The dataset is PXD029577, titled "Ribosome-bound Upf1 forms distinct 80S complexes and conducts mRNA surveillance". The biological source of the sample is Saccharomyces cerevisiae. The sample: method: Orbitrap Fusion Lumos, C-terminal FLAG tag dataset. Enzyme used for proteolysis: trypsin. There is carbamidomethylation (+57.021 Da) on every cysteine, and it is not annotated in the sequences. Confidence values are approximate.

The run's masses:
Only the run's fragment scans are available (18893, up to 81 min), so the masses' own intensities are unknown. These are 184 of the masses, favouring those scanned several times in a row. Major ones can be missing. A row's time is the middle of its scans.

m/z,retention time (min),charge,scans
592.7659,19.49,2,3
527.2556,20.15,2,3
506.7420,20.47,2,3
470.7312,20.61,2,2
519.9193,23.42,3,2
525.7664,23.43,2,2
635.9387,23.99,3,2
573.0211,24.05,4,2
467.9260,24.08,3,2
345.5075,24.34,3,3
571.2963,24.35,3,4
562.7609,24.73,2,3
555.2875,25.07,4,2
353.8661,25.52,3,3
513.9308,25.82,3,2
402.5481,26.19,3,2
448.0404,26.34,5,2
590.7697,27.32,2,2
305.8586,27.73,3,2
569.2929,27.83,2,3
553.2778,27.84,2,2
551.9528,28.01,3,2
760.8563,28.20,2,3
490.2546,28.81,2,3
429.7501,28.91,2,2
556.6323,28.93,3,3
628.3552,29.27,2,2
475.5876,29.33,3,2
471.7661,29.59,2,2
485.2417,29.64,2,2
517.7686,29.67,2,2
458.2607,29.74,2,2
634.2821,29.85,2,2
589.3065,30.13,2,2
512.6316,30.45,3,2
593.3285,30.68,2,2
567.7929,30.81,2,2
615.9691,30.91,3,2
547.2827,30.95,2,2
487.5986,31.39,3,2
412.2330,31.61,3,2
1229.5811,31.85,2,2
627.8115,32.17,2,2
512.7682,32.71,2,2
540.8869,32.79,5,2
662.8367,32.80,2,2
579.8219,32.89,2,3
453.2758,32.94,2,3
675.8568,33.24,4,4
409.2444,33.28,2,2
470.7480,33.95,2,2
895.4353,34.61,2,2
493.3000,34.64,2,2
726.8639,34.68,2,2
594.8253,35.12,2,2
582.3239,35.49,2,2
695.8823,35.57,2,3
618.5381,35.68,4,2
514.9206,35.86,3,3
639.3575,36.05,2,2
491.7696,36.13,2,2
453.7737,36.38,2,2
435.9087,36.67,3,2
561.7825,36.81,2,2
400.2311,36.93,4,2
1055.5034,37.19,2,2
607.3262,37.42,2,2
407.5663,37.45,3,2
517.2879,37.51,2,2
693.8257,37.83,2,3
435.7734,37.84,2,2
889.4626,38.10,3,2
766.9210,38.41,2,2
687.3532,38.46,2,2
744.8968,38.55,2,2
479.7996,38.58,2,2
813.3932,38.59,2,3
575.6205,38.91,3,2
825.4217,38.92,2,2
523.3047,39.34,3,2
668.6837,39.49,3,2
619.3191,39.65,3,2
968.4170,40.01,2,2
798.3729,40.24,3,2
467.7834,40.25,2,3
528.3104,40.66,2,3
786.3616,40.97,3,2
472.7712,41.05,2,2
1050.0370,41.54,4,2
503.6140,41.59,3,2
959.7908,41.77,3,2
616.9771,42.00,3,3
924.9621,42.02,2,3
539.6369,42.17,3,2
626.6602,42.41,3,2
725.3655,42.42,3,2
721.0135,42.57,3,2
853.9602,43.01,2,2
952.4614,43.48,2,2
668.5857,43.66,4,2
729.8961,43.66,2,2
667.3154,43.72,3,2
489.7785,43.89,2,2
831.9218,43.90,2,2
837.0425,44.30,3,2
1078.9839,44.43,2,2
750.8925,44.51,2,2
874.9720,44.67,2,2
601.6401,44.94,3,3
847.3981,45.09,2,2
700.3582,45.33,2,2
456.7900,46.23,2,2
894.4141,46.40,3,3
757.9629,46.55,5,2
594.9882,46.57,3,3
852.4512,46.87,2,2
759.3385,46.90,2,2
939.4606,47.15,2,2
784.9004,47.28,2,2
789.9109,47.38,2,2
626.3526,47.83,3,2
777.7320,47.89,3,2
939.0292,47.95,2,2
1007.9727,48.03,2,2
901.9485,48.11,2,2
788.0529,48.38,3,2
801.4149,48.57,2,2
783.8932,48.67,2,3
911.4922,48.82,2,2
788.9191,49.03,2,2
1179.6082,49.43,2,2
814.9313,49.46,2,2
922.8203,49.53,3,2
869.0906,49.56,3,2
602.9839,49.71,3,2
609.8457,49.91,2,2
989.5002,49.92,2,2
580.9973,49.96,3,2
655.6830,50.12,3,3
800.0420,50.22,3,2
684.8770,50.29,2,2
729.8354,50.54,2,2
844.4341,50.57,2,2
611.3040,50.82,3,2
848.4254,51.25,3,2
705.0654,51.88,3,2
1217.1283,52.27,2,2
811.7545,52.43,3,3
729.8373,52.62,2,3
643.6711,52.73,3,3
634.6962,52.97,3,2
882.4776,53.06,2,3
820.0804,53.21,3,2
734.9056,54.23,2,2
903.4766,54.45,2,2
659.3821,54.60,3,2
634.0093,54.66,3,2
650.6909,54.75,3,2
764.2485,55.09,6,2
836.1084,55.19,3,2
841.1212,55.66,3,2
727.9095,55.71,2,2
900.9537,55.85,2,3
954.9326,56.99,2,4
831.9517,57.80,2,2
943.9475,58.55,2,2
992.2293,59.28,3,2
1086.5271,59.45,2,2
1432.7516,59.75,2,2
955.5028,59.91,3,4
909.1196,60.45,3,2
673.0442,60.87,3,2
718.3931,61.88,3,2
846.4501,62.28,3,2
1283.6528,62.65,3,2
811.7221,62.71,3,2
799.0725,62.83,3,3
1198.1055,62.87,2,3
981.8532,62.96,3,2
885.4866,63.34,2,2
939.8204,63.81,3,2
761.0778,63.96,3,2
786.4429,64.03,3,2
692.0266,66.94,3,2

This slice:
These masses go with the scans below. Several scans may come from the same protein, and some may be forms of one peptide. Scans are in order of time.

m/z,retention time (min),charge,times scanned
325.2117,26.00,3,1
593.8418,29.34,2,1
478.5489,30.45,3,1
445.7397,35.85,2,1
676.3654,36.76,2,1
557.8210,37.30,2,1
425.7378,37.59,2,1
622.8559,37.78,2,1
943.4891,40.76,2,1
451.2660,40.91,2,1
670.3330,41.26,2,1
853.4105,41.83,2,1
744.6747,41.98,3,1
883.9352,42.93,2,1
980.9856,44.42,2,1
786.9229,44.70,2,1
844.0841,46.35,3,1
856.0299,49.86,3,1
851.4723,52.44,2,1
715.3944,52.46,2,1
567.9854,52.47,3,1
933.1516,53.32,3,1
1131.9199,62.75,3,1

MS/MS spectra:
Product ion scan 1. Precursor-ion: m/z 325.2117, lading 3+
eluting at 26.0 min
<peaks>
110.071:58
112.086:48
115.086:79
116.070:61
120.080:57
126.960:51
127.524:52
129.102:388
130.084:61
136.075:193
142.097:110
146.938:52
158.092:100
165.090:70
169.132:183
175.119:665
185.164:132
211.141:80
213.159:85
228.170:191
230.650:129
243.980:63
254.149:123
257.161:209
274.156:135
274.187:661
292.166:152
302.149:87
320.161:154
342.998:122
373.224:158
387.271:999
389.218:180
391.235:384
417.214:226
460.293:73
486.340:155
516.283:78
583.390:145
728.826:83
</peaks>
Annotation:
112.086	immonium R-NH3
136.075	immonium Y
158.092	y1-NH3
175.119	y1
185.164	internal VI-CO
211.141	b2-NH3
213.159	internal VI
228.170	b2
257.161	y2-NH3
274.187	y2
292.166	internal KY
373.224	b3-H2O
387.271	y3
389.218	internal KYP
391.235	b3
486.340	y4
583.390	y5
Sequence: VKYPVIVR - secure

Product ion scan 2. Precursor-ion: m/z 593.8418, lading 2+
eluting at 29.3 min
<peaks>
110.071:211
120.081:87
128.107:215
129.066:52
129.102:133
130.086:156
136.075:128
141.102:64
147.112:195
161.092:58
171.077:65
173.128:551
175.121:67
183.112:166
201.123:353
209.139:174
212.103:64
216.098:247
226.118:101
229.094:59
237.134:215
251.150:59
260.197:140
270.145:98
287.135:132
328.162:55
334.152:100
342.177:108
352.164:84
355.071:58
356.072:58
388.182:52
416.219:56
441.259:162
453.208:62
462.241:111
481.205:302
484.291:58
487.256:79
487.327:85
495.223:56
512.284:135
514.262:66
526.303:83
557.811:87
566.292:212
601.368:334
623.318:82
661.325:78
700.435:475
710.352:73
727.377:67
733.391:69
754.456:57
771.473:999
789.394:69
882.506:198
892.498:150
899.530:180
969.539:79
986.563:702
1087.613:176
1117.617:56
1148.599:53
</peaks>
Annotation:
129.102	y1-H2O
130.086	y1-NH3
147.112	y1
173.128	a2
183.112	b2-H2O
201.123	b2
216.098	internal SQ
229.094	internal NN
260.197	y2
270.145	b3-H2O
287.135	internal SQA
328.162	internal VNN
342.177	internal NNL
388.182	internal TSQA
416.219	b4
487.256	b5
487.327	y4
601.368	y5
700.435	y6
754.456	y7-NH3
771.473	y7
882.506	y8-NH3
899.530	y8
969.539	y9-NH3
986.563	y9
1087.613	y10
Sequence: VTSQAVNNLIK - secure

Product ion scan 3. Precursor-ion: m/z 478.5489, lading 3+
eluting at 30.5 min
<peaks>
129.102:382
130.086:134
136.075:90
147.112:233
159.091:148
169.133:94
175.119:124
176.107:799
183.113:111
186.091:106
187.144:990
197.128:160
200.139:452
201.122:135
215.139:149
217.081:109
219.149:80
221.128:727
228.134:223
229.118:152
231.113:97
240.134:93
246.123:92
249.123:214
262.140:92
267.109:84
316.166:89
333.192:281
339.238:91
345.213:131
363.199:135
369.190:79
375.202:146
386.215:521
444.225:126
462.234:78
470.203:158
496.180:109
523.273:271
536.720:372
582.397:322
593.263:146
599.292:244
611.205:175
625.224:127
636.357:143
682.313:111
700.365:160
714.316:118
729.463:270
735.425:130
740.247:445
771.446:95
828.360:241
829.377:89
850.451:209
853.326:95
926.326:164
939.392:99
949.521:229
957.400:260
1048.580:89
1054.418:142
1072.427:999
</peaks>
Annotation:
129.102	y1-H2O
130.086	y1-NH3
147.112	y1
159.091	immonium W
221.128	a2
231.113	b2-H2O
249.123	b2
316.166	y2-NH3
333.192	y2
444.225	y3-H2O
462.234	y3
470.203	y7-H2O++
496.180	internal ENDH
536.720	y8++
593.263	y9++
599.292	y4
714.316	y5
828.360	y6
939.392	y7-H2O
957.400	y7
1054.418	y8-H2O
1072.427	y8
Sequence: FTIDENDHEWK - secure

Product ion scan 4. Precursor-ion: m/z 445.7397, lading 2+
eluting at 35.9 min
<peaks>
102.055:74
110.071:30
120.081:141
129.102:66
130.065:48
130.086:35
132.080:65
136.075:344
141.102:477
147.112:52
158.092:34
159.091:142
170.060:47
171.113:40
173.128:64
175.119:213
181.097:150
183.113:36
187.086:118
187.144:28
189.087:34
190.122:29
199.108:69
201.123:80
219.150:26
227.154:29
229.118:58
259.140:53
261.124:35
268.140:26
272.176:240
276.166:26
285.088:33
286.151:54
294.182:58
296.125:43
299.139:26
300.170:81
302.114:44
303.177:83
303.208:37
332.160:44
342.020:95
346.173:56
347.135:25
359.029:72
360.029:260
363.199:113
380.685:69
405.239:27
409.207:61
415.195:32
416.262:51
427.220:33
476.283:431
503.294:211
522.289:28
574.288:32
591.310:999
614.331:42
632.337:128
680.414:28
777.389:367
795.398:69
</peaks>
Annotation:
158.092	y1-NH3
159.091	immonium W
173.128	internal LS-CO
175.119	y1
183.113	internal LS-H2O
189.087	internal ST
201.123	internal LS
229.118	internal DL
259.140	y2-NH3
272.176	a2
276.166	y2
300.170	b2
302.114	internal WD
346.173	y3-NH3
363.199	y3
380.685	y6-NH3++
415.195	b3
476.283	y4
574.288	y5-NH3
591.310	y5
777.389	y6
Sequence: LWDLSTR - secure

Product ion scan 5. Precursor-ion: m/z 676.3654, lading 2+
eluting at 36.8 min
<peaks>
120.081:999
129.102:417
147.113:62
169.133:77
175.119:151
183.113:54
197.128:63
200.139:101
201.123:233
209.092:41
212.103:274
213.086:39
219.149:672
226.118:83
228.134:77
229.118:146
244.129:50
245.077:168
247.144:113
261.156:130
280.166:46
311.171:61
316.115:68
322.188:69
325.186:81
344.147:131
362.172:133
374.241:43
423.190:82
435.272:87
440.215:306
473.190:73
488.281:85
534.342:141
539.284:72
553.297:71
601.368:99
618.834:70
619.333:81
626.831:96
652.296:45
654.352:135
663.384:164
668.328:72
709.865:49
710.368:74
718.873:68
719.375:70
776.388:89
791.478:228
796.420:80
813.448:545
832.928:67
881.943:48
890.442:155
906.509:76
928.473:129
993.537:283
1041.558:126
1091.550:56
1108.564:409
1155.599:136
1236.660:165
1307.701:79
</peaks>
Annotation:
129.102	y1-H2O
147.113	y1
169.133	a2
197.128	b2
244.129	y2-NH3
261.156	y2
311.171	b3
325.186	internal PNL
374.241	y3
440.215	internal PNLD
488.281	y4
539.284	b5
553.297	internal PDLNL
601.368	y5
626.831	y11++
652.296	internal PNLDPD
796.420	y7-NH3
813.448	y7
928.473	y8
1041.558	y9
1155.599	y10
Sequence: VPNLDPDLNLNK - secure

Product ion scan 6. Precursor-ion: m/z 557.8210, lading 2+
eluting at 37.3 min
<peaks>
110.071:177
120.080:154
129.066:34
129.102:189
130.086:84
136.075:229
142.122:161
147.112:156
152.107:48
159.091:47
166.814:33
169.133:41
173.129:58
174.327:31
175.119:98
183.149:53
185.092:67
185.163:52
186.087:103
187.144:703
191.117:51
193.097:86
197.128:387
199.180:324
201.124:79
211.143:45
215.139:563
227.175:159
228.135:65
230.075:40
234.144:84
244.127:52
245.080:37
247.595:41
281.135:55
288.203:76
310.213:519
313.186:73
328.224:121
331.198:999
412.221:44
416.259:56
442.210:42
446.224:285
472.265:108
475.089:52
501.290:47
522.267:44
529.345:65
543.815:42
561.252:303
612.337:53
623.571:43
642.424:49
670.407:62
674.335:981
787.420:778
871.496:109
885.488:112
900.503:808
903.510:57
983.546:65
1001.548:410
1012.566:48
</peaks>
Annotation:
129.102	y1-H2O
130.086	y1-NH3
147.112	y1
185.092	internal PS
187.144	a2
197.128	b2-H2O
199.180	internal LI-CO
215.139	b2
227.175	internal LI
234.144	y2
310.213	b3-H2O
313.186	y3-H2O
328.224	b3
331.198	y3
446.224	y4
561.252	y5
674.335	y6
787.420	y7
900.503	y8
983.546	y9-H2O
1001.548	y9
Sequence: ITLIIDDPSK - secure

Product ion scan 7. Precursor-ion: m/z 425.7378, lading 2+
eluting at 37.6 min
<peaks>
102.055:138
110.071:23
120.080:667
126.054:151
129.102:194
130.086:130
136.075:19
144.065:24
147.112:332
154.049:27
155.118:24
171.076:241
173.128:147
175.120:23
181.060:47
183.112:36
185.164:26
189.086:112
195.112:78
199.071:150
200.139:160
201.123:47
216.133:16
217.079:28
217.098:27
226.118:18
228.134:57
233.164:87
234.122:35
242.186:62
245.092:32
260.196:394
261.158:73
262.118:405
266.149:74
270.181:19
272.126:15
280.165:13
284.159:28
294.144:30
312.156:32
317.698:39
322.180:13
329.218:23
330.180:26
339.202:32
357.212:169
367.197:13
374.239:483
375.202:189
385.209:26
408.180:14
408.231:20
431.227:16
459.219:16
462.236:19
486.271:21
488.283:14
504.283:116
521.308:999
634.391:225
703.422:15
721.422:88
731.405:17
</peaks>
Annotation:
102.055	a1
120.080	immonium F
129.102	y1-H2O
130.086	y1-NH3
147.112	y1
173.128	internal SL-CO
183.112	internal SL-H2O
189.086	a2
199.071	b2-H2O
200.139	internal NL-CO
201.123	internal SL
217.079	b2
228.134	internal NL
234.122	internal FN-CO
242.186	y2-H2O
260.196	y2
261.158	y4++
262.118	internal FN
312.156	b3-H2O
317.698	y5++
357.212	y3-NH3
374.239	y3
375.202	internal LFN
459.219	b4-H2O
462.236	internal SLFN
488.283	internal LFNL
504.283	y4-NH3
521.308	y4
634.391	y5
721.422	y6
Sequence: ESLFNLK - secure

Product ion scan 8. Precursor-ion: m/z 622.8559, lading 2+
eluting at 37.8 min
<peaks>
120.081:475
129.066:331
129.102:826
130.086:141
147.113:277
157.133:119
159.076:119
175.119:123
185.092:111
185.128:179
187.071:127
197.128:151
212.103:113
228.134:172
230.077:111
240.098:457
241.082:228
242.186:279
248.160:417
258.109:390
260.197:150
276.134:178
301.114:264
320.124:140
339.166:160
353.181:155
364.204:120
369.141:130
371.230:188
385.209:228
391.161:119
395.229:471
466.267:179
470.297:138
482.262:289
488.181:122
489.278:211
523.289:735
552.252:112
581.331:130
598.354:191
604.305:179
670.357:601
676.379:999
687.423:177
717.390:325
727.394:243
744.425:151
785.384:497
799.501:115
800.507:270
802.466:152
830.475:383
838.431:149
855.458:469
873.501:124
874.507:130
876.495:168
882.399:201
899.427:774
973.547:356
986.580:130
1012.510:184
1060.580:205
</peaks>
Annotation:
157.133	a2
175.119	y1
185.128	b2
676.379	y5
876.495	y7
973.547	y8
1060.580	y9
Sequence: IASPSIPQYLR - secure

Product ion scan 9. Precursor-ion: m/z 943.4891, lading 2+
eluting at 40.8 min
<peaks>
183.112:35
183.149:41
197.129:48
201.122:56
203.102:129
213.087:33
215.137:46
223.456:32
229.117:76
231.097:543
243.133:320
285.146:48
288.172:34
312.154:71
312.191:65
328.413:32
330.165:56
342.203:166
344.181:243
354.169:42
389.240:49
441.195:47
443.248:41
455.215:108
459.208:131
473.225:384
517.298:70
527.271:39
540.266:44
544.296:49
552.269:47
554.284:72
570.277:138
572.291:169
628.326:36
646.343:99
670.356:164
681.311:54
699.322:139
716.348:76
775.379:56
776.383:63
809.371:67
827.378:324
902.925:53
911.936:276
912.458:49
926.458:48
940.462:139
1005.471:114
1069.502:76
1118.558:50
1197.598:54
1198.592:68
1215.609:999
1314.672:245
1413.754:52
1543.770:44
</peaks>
Annotation:
197.129	internal VP
201.122	internal EV-CO
203.102	a2
213.087	b2-H2O
215.137	internal LT
229.117	internal EV
231.097	b2
243.133	internal EI
312.191	internal PLT
342.203	internal IEV
344.181	b3
389.240	y3
455.215	b4-H2O
473.225	b4
517.298	y4
544.296	a5
554.284	b5-H2O
570.277	internal PLTEE
572.291	b5
628.326	y5-H2O
646.343	y5
699.322	internal PLTEEE
775.379	y6
1005.471	y8
1118.558	y9
1197.598	y10-H2O
1198.592	y10-NH3
1215.609	y10
1314.672	y11
1413.754	y12
Sequence: TEIEVVPLTEEEQIEK - secure

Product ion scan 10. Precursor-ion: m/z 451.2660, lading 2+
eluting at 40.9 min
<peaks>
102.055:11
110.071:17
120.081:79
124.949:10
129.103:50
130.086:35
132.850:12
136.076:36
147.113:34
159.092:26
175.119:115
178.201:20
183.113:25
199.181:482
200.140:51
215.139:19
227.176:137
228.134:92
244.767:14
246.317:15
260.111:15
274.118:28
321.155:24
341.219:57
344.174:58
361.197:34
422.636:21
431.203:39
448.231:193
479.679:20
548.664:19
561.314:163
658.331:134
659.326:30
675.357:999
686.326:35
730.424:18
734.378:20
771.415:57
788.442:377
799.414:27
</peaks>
Annotation:
159.092	immonium W
175.119	y1
199.181	a2
200.140	internal LN-CO
227.176	b2
228.134	internal LN
274.118	internal SW
341.219	b3
344.174	y2-NH3
361.197	y2
431.203	y3-NH3
448.231	y3
561.314	y4
658.331	y5-NH3
675.357	y5
771.415	y6-NH3
788.442	y6
Sequence: ILNLSWR - secure

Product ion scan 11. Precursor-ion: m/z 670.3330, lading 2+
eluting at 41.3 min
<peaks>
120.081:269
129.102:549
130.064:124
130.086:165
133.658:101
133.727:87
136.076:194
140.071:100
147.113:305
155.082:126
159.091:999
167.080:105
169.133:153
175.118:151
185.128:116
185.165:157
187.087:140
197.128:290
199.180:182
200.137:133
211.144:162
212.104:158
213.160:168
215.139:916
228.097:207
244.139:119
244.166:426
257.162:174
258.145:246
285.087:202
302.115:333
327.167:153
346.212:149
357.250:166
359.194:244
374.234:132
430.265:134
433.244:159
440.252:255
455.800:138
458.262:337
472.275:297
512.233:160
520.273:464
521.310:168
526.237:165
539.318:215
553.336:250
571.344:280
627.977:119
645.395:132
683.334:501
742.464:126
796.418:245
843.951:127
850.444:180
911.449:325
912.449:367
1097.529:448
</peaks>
Annotation:
129.102	y1-H2O
130.086	y1-NH3
136.076	immonium Y
147.113	y1
159.091	immonium W
215.139	a2
257.162	y2-H2O
258.145	y2-NH3
346.212	y3
433.244	y4
520.273	y5
526.237	b4-H2O
683.334	y6
796.418	y7
911.449	y8
912.449	y8 isotope
1097.529	y9
Sequence: EIWDLYSSAQK - secure

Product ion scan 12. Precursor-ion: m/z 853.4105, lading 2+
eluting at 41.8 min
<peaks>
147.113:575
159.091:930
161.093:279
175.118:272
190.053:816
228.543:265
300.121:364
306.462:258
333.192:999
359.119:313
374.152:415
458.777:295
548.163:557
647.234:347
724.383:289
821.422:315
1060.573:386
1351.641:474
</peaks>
Annotation:
147.113	y1
159.091	immonium W
190.053	b1
333.192	y2
359.119	internal DNE
548.163	b4
647.234	b5
Sequence: (ac)-M(ox)DNEVEKNIEIWK - probable

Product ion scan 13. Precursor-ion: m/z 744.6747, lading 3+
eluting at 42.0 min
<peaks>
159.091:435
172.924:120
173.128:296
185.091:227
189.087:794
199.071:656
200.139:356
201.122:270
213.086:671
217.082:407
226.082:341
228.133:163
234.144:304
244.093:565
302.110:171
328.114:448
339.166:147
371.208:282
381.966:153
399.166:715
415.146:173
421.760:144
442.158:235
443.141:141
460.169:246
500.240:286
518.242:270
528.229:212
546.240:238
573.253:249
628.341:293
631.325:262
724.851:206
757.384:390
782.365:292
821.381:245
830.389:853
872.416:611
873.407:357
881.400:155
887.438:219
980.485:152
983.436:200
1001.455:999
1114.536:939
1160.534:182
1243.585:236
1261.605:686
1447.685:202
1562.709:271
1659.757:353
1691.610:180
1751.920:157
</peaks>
Annotation:
159.091	immonium W
185.091	internal PD-CO
189.087	a2
199.071	b2-H2O
200.139	internal NL-CO
213.086	internal PD
217.082	b2
226.082	internal EN-H2O
228.133	internal NL
234.144	y2
244.093	internal EN
328.114	b3-H2O
371.208	y3
399.166	internal PDW
442.158	b4-H2O
443.141	b4-NH3
460.169	b4
500.240	y4
573.253	b5
628.341	y5
757.384	y6
821.381	y13-H2O++
830.389	y13++
872.416	y7
983.436	y8-H2O
1001.455	y8
1114.536	y9
1243.585	y10-H2O
1261.605	y10
1447.685	y11
1562.709	y12
1659.757	y13
Sequence: DTENLPDWFLEDEKEHSK - secure

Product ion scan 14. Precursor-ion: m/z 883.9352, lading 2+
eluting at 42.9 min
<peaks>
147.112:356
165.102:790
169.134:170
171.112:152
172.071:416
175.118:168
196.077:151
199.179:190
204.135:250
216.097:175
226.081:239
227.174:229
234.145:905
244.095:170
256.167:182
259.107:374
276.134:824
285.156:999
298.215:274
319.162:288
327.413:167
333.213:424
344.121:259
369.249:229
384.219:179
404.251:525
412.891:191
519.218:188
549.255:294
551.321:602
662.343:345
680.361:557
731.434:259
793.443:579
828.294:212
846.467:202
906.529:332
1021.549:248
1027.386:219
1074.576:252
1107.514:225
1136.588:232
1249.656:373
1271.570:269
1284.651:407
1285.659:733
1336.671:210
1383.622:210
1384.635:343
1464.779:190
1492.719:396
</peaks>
Annotation:
147.112	y1
172.071	b2
204.135	y2
285.156	b3
319.162	y3
384.219	b4
549.255	y5
662.343	y6
1107.514	y10
1383.622	y12
1384.635	y12 isotope
Sequence: NGLVLYCGDIITEDGK - secure

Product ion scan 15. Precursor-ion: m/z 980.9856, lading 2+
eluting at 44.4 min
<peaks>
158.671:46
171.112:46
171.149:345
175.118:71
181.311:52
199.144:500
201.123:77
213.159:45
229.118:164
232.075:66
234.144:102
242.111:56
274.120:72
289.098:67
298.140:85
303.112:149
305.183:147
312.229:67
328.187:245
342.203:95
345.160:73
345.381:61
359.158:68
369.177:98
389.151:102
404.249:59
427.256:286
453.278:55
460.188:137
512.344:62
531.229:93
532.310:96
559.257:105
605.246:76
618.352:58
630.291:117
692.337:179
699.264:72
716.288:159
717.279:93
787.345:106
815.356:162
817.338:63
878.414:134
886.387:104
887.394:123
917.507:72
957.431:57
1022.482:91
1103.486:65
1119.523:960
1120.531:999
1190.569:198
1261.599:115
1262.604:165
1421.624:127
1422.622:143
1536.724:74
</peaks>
Annotation:
171.112	internal VA
171.149	a2
199.144	b2
201.123	internal ID-CO
213.159	internal VI
229.118	internal ID
232.075	internal CA
234.144	y2
242.111	internal PGS
274.120	internal LC
289.098	internal CQ
303.112	internal CAA
305.183	y3
312.229	b3
328.187	internal VID
342.203	internal IDL
345.160	internal LCA
389.151	internal DLC
404.249	y4
427.256	b4
460.188	internal DLCA
532.310	y5
692.337	y6
878.414	y7
1022.482	y9
1119.523	y10
1120.531	y10 isotope
1190.569	y11
1261.599	y12
1262.604	y12 isotope
1421.624	y13
1422.622	y13 isotope
Sequence: VVIDLCAAPGSWCQVASK - secure

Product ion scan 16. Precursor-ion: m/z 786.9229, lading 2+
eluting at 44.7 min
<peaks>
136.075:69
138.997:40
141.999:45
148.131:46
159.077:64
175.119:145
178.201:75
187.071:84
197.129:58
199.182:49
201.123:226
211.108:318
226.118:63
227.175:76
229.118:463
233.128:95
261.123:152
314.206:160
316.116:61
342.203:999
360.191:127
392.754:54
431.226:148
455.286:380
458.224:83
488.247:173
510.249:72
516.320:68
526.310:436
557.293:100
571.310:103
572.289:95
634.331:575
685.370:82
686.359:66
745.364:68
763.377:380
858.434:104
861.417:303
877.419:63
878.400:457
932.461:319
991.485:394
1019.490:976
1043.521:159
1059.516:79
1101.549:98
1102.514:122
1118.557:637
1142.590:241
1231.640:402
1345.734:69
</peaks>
Annotation:
136.075	immonium Y
159.077	internal SA
175.119	y1
199.182	internal IL-CO
201.123	a2
211.108	b2-H2O
227.175	internal IL
229.118	b2
314.206	a3
342.203	b3
455.286	b4
458.224	y8-NH3++
510.249	y9++
526.310	y4
861.417	y7
932.461	y8
1019.490	y9
1118.557	y10
1231.640	y11
Sequence: (ac)-SVILVSAGYDHTIR - secure

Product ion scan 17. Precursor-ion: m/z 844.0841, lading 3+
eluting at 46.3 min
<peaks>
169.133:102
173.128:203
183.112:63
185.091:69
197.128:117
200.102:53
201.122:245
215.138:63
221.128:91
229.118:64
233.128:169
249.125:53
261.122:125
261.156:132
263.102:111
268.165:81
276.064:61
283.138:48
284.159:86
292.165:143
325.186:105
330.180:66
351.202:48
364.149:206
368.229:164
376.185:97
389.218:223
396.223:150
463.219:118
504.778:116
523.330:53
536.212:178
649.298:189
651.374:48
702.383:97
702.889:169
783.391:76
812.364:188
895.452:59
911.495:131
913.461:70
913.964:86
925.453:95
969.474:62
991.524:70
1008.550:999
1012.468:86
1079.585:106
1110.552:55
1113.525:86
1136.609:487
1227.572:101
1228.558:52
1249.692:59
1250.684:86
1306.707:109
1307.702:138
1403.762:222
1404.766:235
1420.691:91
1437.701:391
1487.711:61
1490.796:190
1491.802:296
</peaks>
Annotation:
173.128	a2
183.112	b2-H2O
201.122	b2
261.156	y2
325.186	internal PIN
330.180	b3-H2O
364.149	internal TFD
376.185	y3
389.218	internal PYK
463.219	b4
536.212	y4
649.298	y5
783.391	y13++
812.364	y6
913.461	y15++
913.964	y15++ isotope
925.453	y7
969.474	y16-NH3++
1012.468	y8
1113.525	y9
1227.572	y10
1420.691	y12-NH3
1437.701	y12
Sequence: VTFDIEPYKPINTSLYLCDNK - probable

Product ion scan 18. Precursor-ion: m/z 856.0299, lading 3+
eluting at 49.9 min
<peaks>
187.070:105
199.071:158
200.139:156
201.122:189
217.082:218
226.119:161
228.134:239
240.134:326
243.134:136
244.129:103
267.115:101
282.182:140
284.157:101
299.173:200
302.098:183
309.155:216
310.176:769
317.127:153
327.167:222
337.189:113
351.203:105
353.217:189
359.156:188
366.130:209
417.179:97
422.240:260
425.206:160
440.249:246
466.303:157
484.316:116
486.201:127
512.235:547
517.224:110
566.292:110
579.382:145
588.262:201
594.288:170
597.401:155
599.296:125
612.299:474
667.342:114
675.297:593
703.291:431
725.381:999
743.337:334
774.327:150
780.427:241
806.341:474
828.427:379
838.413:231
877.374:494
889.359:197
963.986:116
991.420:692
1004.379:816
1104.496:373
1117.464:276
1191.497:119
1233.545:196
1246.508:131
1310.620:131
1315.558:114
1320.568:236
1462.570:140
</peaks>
Annotation:
187.070	internal AD
199.071	internal ES-H2O
200.139	internal LN-CO
217.082	internal ES
226.119	b2-H2O
228.134	internal LN
243.134	internal LE
244.129	b2
299.173	internal LNA
302.098	internal DAD
310.176	y2
317.127	internal NAM
359.156	b3
366.130	internal YSD
425.206	y3
512.235	y4
517.224	b5
588.262	b6
675.297	y5
703.291	b7
774.327	b8
806.341	y6
877.374	y7
889.359	b9
991.420	y8
1004.379	b10
1104.496	y9
1117.464	b11
1233.545	y10
1246.508	b12
1320.568	y11
1462.570	b14
Sequence: DKDSAADADDLESELNAMYSDYK - secure

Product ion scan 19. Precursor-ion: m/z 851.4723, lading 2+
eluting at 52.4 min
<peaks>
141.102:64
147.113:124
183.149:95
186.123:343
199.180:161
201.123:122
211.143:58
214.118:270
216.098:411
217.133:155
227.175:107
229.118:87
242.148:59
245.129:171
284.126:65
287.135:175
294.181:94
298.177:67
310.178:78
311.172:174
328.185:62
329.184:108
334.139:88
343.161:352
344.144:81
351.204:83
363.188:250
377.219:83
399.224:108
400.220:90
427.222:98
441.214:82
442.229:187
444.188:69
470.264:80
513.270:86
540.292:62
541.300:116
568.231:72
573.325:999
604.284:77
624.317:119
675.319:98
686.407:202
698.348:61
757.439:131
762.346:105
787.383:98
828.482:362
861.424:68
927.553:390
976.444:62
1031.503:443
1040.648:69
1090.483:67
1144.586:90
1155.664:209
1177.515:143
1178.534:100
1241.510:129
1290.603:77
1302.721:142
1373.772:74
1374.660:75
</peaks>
Annotation:
147.113	y1
201.123	b2
242.148	internal VAA
287.135	internal SQA
298.177	internal PIS
311.172	b3-H2O
328.185	internal DIV
329.184	b3
334.139	internal AFD
363.188	y3
399.224	internal DIVA
400.220	b4
427.222	internal PISE
573.325	y5
686.407	y6
757.439	y7
828.482	y8
927.553	y9
1040.648	y10
1155.664	y11
1302.721	y12
1373.772	y13
Sequence: ISQAFDIVAALPISEK - secure

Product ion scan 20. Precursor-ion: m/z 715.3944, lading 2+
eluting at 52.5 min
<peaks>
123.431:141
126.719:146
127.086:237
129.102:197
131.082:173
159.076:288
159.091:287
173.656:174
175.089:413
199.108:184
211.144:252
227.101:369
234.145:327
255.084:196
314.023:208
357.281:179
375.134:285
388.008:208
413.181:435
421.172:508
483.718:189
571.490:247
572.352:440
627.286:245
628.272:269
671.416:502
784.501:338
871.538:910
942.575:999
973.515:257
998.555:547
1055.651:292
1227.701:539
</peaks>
Annotation:
131.082	internal AS-CO
159.076	internal AS
175.089	a2
375.134	b4
572.352	y5
628.272	b7-H2O
671.416	y6
784.501	y7
871.538	y8
942.575	y9
1055.651	y10
1227.701	y12
Sequence: AMGDLASLVLLNGR - secure

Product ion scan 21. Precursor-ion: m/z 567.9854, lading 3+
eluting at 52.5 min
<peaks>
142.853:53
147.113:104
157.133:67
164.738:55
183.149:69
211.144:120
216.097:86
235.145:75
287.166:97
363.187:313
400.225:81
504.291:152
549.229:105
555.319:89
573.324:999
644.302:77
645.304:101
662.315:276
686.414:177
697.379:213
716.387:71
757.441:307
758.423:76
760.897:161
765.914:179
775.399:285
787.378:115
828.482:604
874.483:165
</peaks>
The same neutral mass as scan 19, at another charge and at about the same time. Recurring here: scan 19's b4, y1, y3, y5, y6, y7 and y8.
Annotation:
147.113	y1
183.149	internal LP-CO
211.144	internal LP
216.097	internal SQ
287.166	y5++
363.187	y3
400.225	b4
555.319	y5-H2O
573.324	y5
644.302	b6-H2O
662.315	b6
686.414	y6
757.441	y7
775.399	b7
828.482	y8
874.483	b8
Sequence: ISQAFDIVAALPISEK - secure

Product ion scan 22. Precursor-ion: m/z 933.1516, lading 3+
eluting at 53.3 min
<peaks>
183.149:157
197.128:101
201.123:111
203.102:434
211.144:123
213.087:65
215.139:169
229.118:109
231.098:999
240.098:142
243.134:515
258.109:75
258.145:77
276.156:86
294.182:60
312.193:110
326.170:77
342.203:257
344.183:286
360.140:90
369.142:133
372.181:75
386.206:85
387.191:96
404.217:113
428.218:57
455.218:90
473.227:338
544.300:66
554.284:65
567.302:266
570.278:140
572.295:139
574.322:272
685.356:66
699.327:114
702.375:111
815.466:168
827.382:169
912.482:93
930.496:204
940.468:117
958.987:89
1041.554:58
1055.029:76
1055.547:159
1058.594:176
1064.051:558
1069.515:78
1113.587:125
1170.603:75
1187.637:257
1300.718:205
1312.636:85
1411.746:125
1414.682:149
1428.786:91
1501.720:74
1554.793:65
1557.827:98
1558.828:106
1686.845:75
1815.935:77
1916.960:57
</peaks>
Against scan 9, the neutral mass is about 911.47 Da heavier. Shared peaks include that scan's b2, b3, b4 and b5. Moved by the same mass: scan 9's y3 to 1300.718 (y11 here), y4 to 1428.786 (y12 here), y5 to 1557.827 (y13 here), y6 to 1686.845 (y14 here), y8 to 1916.960 (y16 here).
Annotation:
183.149	internal PL-CO
197.128	internal VP
201.123	internal EV-CO
203.102	a2
211.144	internal PL
213.087	b2-H2O
215.139	internal LT
229.118	internal EV
231.098	b2
240.098	internal EQ-H2O
243.134	internal EI
258.109	internal EQ
258.145	y2-H2O
276.156	y2
294.182	internal PLT-H2O
312.193	internal PLT
326.170	b3-H2O
342.203	internal IEV
344.183	b3
360.140	internal TEE
372.181	internal EIE
386.206	y3-H2O
387.191	y3-NH3
404.217	y3
428.218	internal GLQE
455.218	b4-H2O
473.227	b4
544.300	a5
554.284	b5-H2O
570.278	internal PLTEE
572.295	b5
574.322	y5
685.356	y6-NH3
699.327	internal PLTEEE
702.375	y6
815.466	y7
912.482	y8-H2O
930.496	y8
958.987	y16++
1041.554	y9-NH3
1055.547	y18-NH3++
1058.594	y9
1064.051	y18++
1113.587	y19++
1170.603	y10-NH3
1187.637	y10
1300.718	y11
1411.746	y12-NH3
1428.786	y12
1557.827	y13
1558.828	y13 isotope
1686.845	y14
1916.960	y16
Sequence: TEIEVVPLTEEEQIEKDLQGLQEK - secure

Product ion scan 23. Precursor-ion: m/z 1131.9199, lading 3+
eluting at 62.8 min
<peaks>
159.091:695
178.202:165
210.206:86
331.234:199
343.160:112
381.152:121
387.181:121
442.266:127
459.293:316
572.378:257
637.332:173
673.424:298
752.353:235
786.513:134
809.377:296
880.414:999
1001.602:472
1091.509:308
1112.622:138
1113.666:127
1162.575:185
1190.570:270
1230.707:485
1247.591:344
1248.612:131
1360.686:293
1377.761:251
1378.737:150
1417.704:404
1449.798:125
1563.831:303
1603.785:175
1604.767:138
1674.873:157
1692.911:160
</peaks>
Annotation:
159.091	immonium W
331.234	y3
343.160	internal VQD
381.152	internal HDGA
387.181	b4
442.266	y4-NH3
459.293	y4
572.378	y5
637.332	b6
673.424	y6
752.353	b7
786.513	y7
809.377	b8
880.414	b9
1001.602	y9
1091.509	b11
1112.622	y10-NH3
1190.570	b12
1230.707	y11
1247.591	b13
1360.686	b14
1377.761	y12
1417.704	b15
1563.831	y14
1603.785	b16
1674.873	y15-NH3
Sequence: ADTVLHDGAPNVGLGWVQDAFTQSQLTLQALK - secure

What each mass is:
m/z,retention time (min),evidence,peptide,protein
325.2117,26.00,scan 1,VKYPVIVR,CPA2
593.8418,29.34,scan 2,VTSQAVNNLIK,RPP1
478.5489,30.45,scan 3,FTIDENDHEWK,SPB1
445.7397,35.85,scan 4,LWDLSTR,LST8
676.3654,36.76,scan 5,VPNLDPDLNLNK,GAT1
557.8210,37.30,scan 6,ITLIIDDPSK,RPP1
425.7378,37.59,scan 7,ESLFNLK,SPB1 (or a close relative)
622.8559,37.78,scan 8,IASPSIPQYLR,GAT1
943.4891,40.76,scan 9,TEIEVVPLTEEEQIEK,SPB1
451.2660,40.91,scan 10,ILNLSWR,GAT1
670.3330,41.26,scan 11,EIWDLYSSAQK,GAT1
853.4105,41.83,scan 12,(ac)-M(ox)DNEVEKNIEIWK,SUP45
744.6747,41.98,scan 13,DTENLPDWFLEDEKEHSK,SPB1
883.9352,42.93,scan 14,NGLVLYCGDIITEDGK,SUP45
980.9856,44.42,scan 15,VVIDLCAAPGSWCQVASK,SPB1
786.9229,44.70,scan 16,(ac)-SVILVSAGYDHTIR,LST8
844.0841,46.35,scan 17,VTFDIEPYKPINTSLYLCDNK,SUP45
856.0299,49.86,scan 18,DKDSAADADDLESELNAMYSDYK,SPB1
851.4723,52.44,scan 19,ISQAFDIVAALPISEK,RPP1
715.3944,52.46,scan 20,AMGDLASLVLLNGR,RPP1
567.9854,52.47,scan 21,ISQAFDIVAALPISEK,RPP1
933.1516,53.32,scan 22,TEIEVVPLTEEEQIEKDLQGLQEK,SPB1
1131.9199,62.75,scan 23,ADTVLHDGAPNVGLGWVQDAFTQSQLTLQALK,SPB1

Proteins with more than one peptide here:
- Scans 2, 6, 19, 20 and 21: 4 peptides of Ribonuclease P/MRP protein subunit RPP1 (RPP1, P38786). These scans cover residues 18-28, 84-93, 100-115 and 224-237 of its 293 residues.
- Scans 3, 7, 9, 13, 15, 18, 22 and 23: 8 peptides of 27S pre-rRNA (guanosine(2922)-2'-O)-methyltransferase (SPB1, P25582). These scans cover residues 49-66, 113-144, 278-288, 339-362, 405-411, 452-474 and 691-708 of its 841 residues. 1 of the peptides could also come from a close relative.
- Scans 4 and 16: 2 peptides of Target of rapamycin complex subunit LST8 (LST8, P41318). These scans cover residues 2-15 and 276-282 of its 303 residues.
- Scans 5, 8, 10 and 11: 4 peptides of Transcriptional regulatory protein GAT1 (GAT1, P43574). These scans cover residues 45-67, 75-81 and 416-426 of its 510 residues.
- Scans 12, 14 and 17: 3 peptides of Eukaryotic peptide chain release factor subunit 1 (SUP45, P12385). These scans cover residues 1-13, 88-103 and 107-127 of its 437 residues.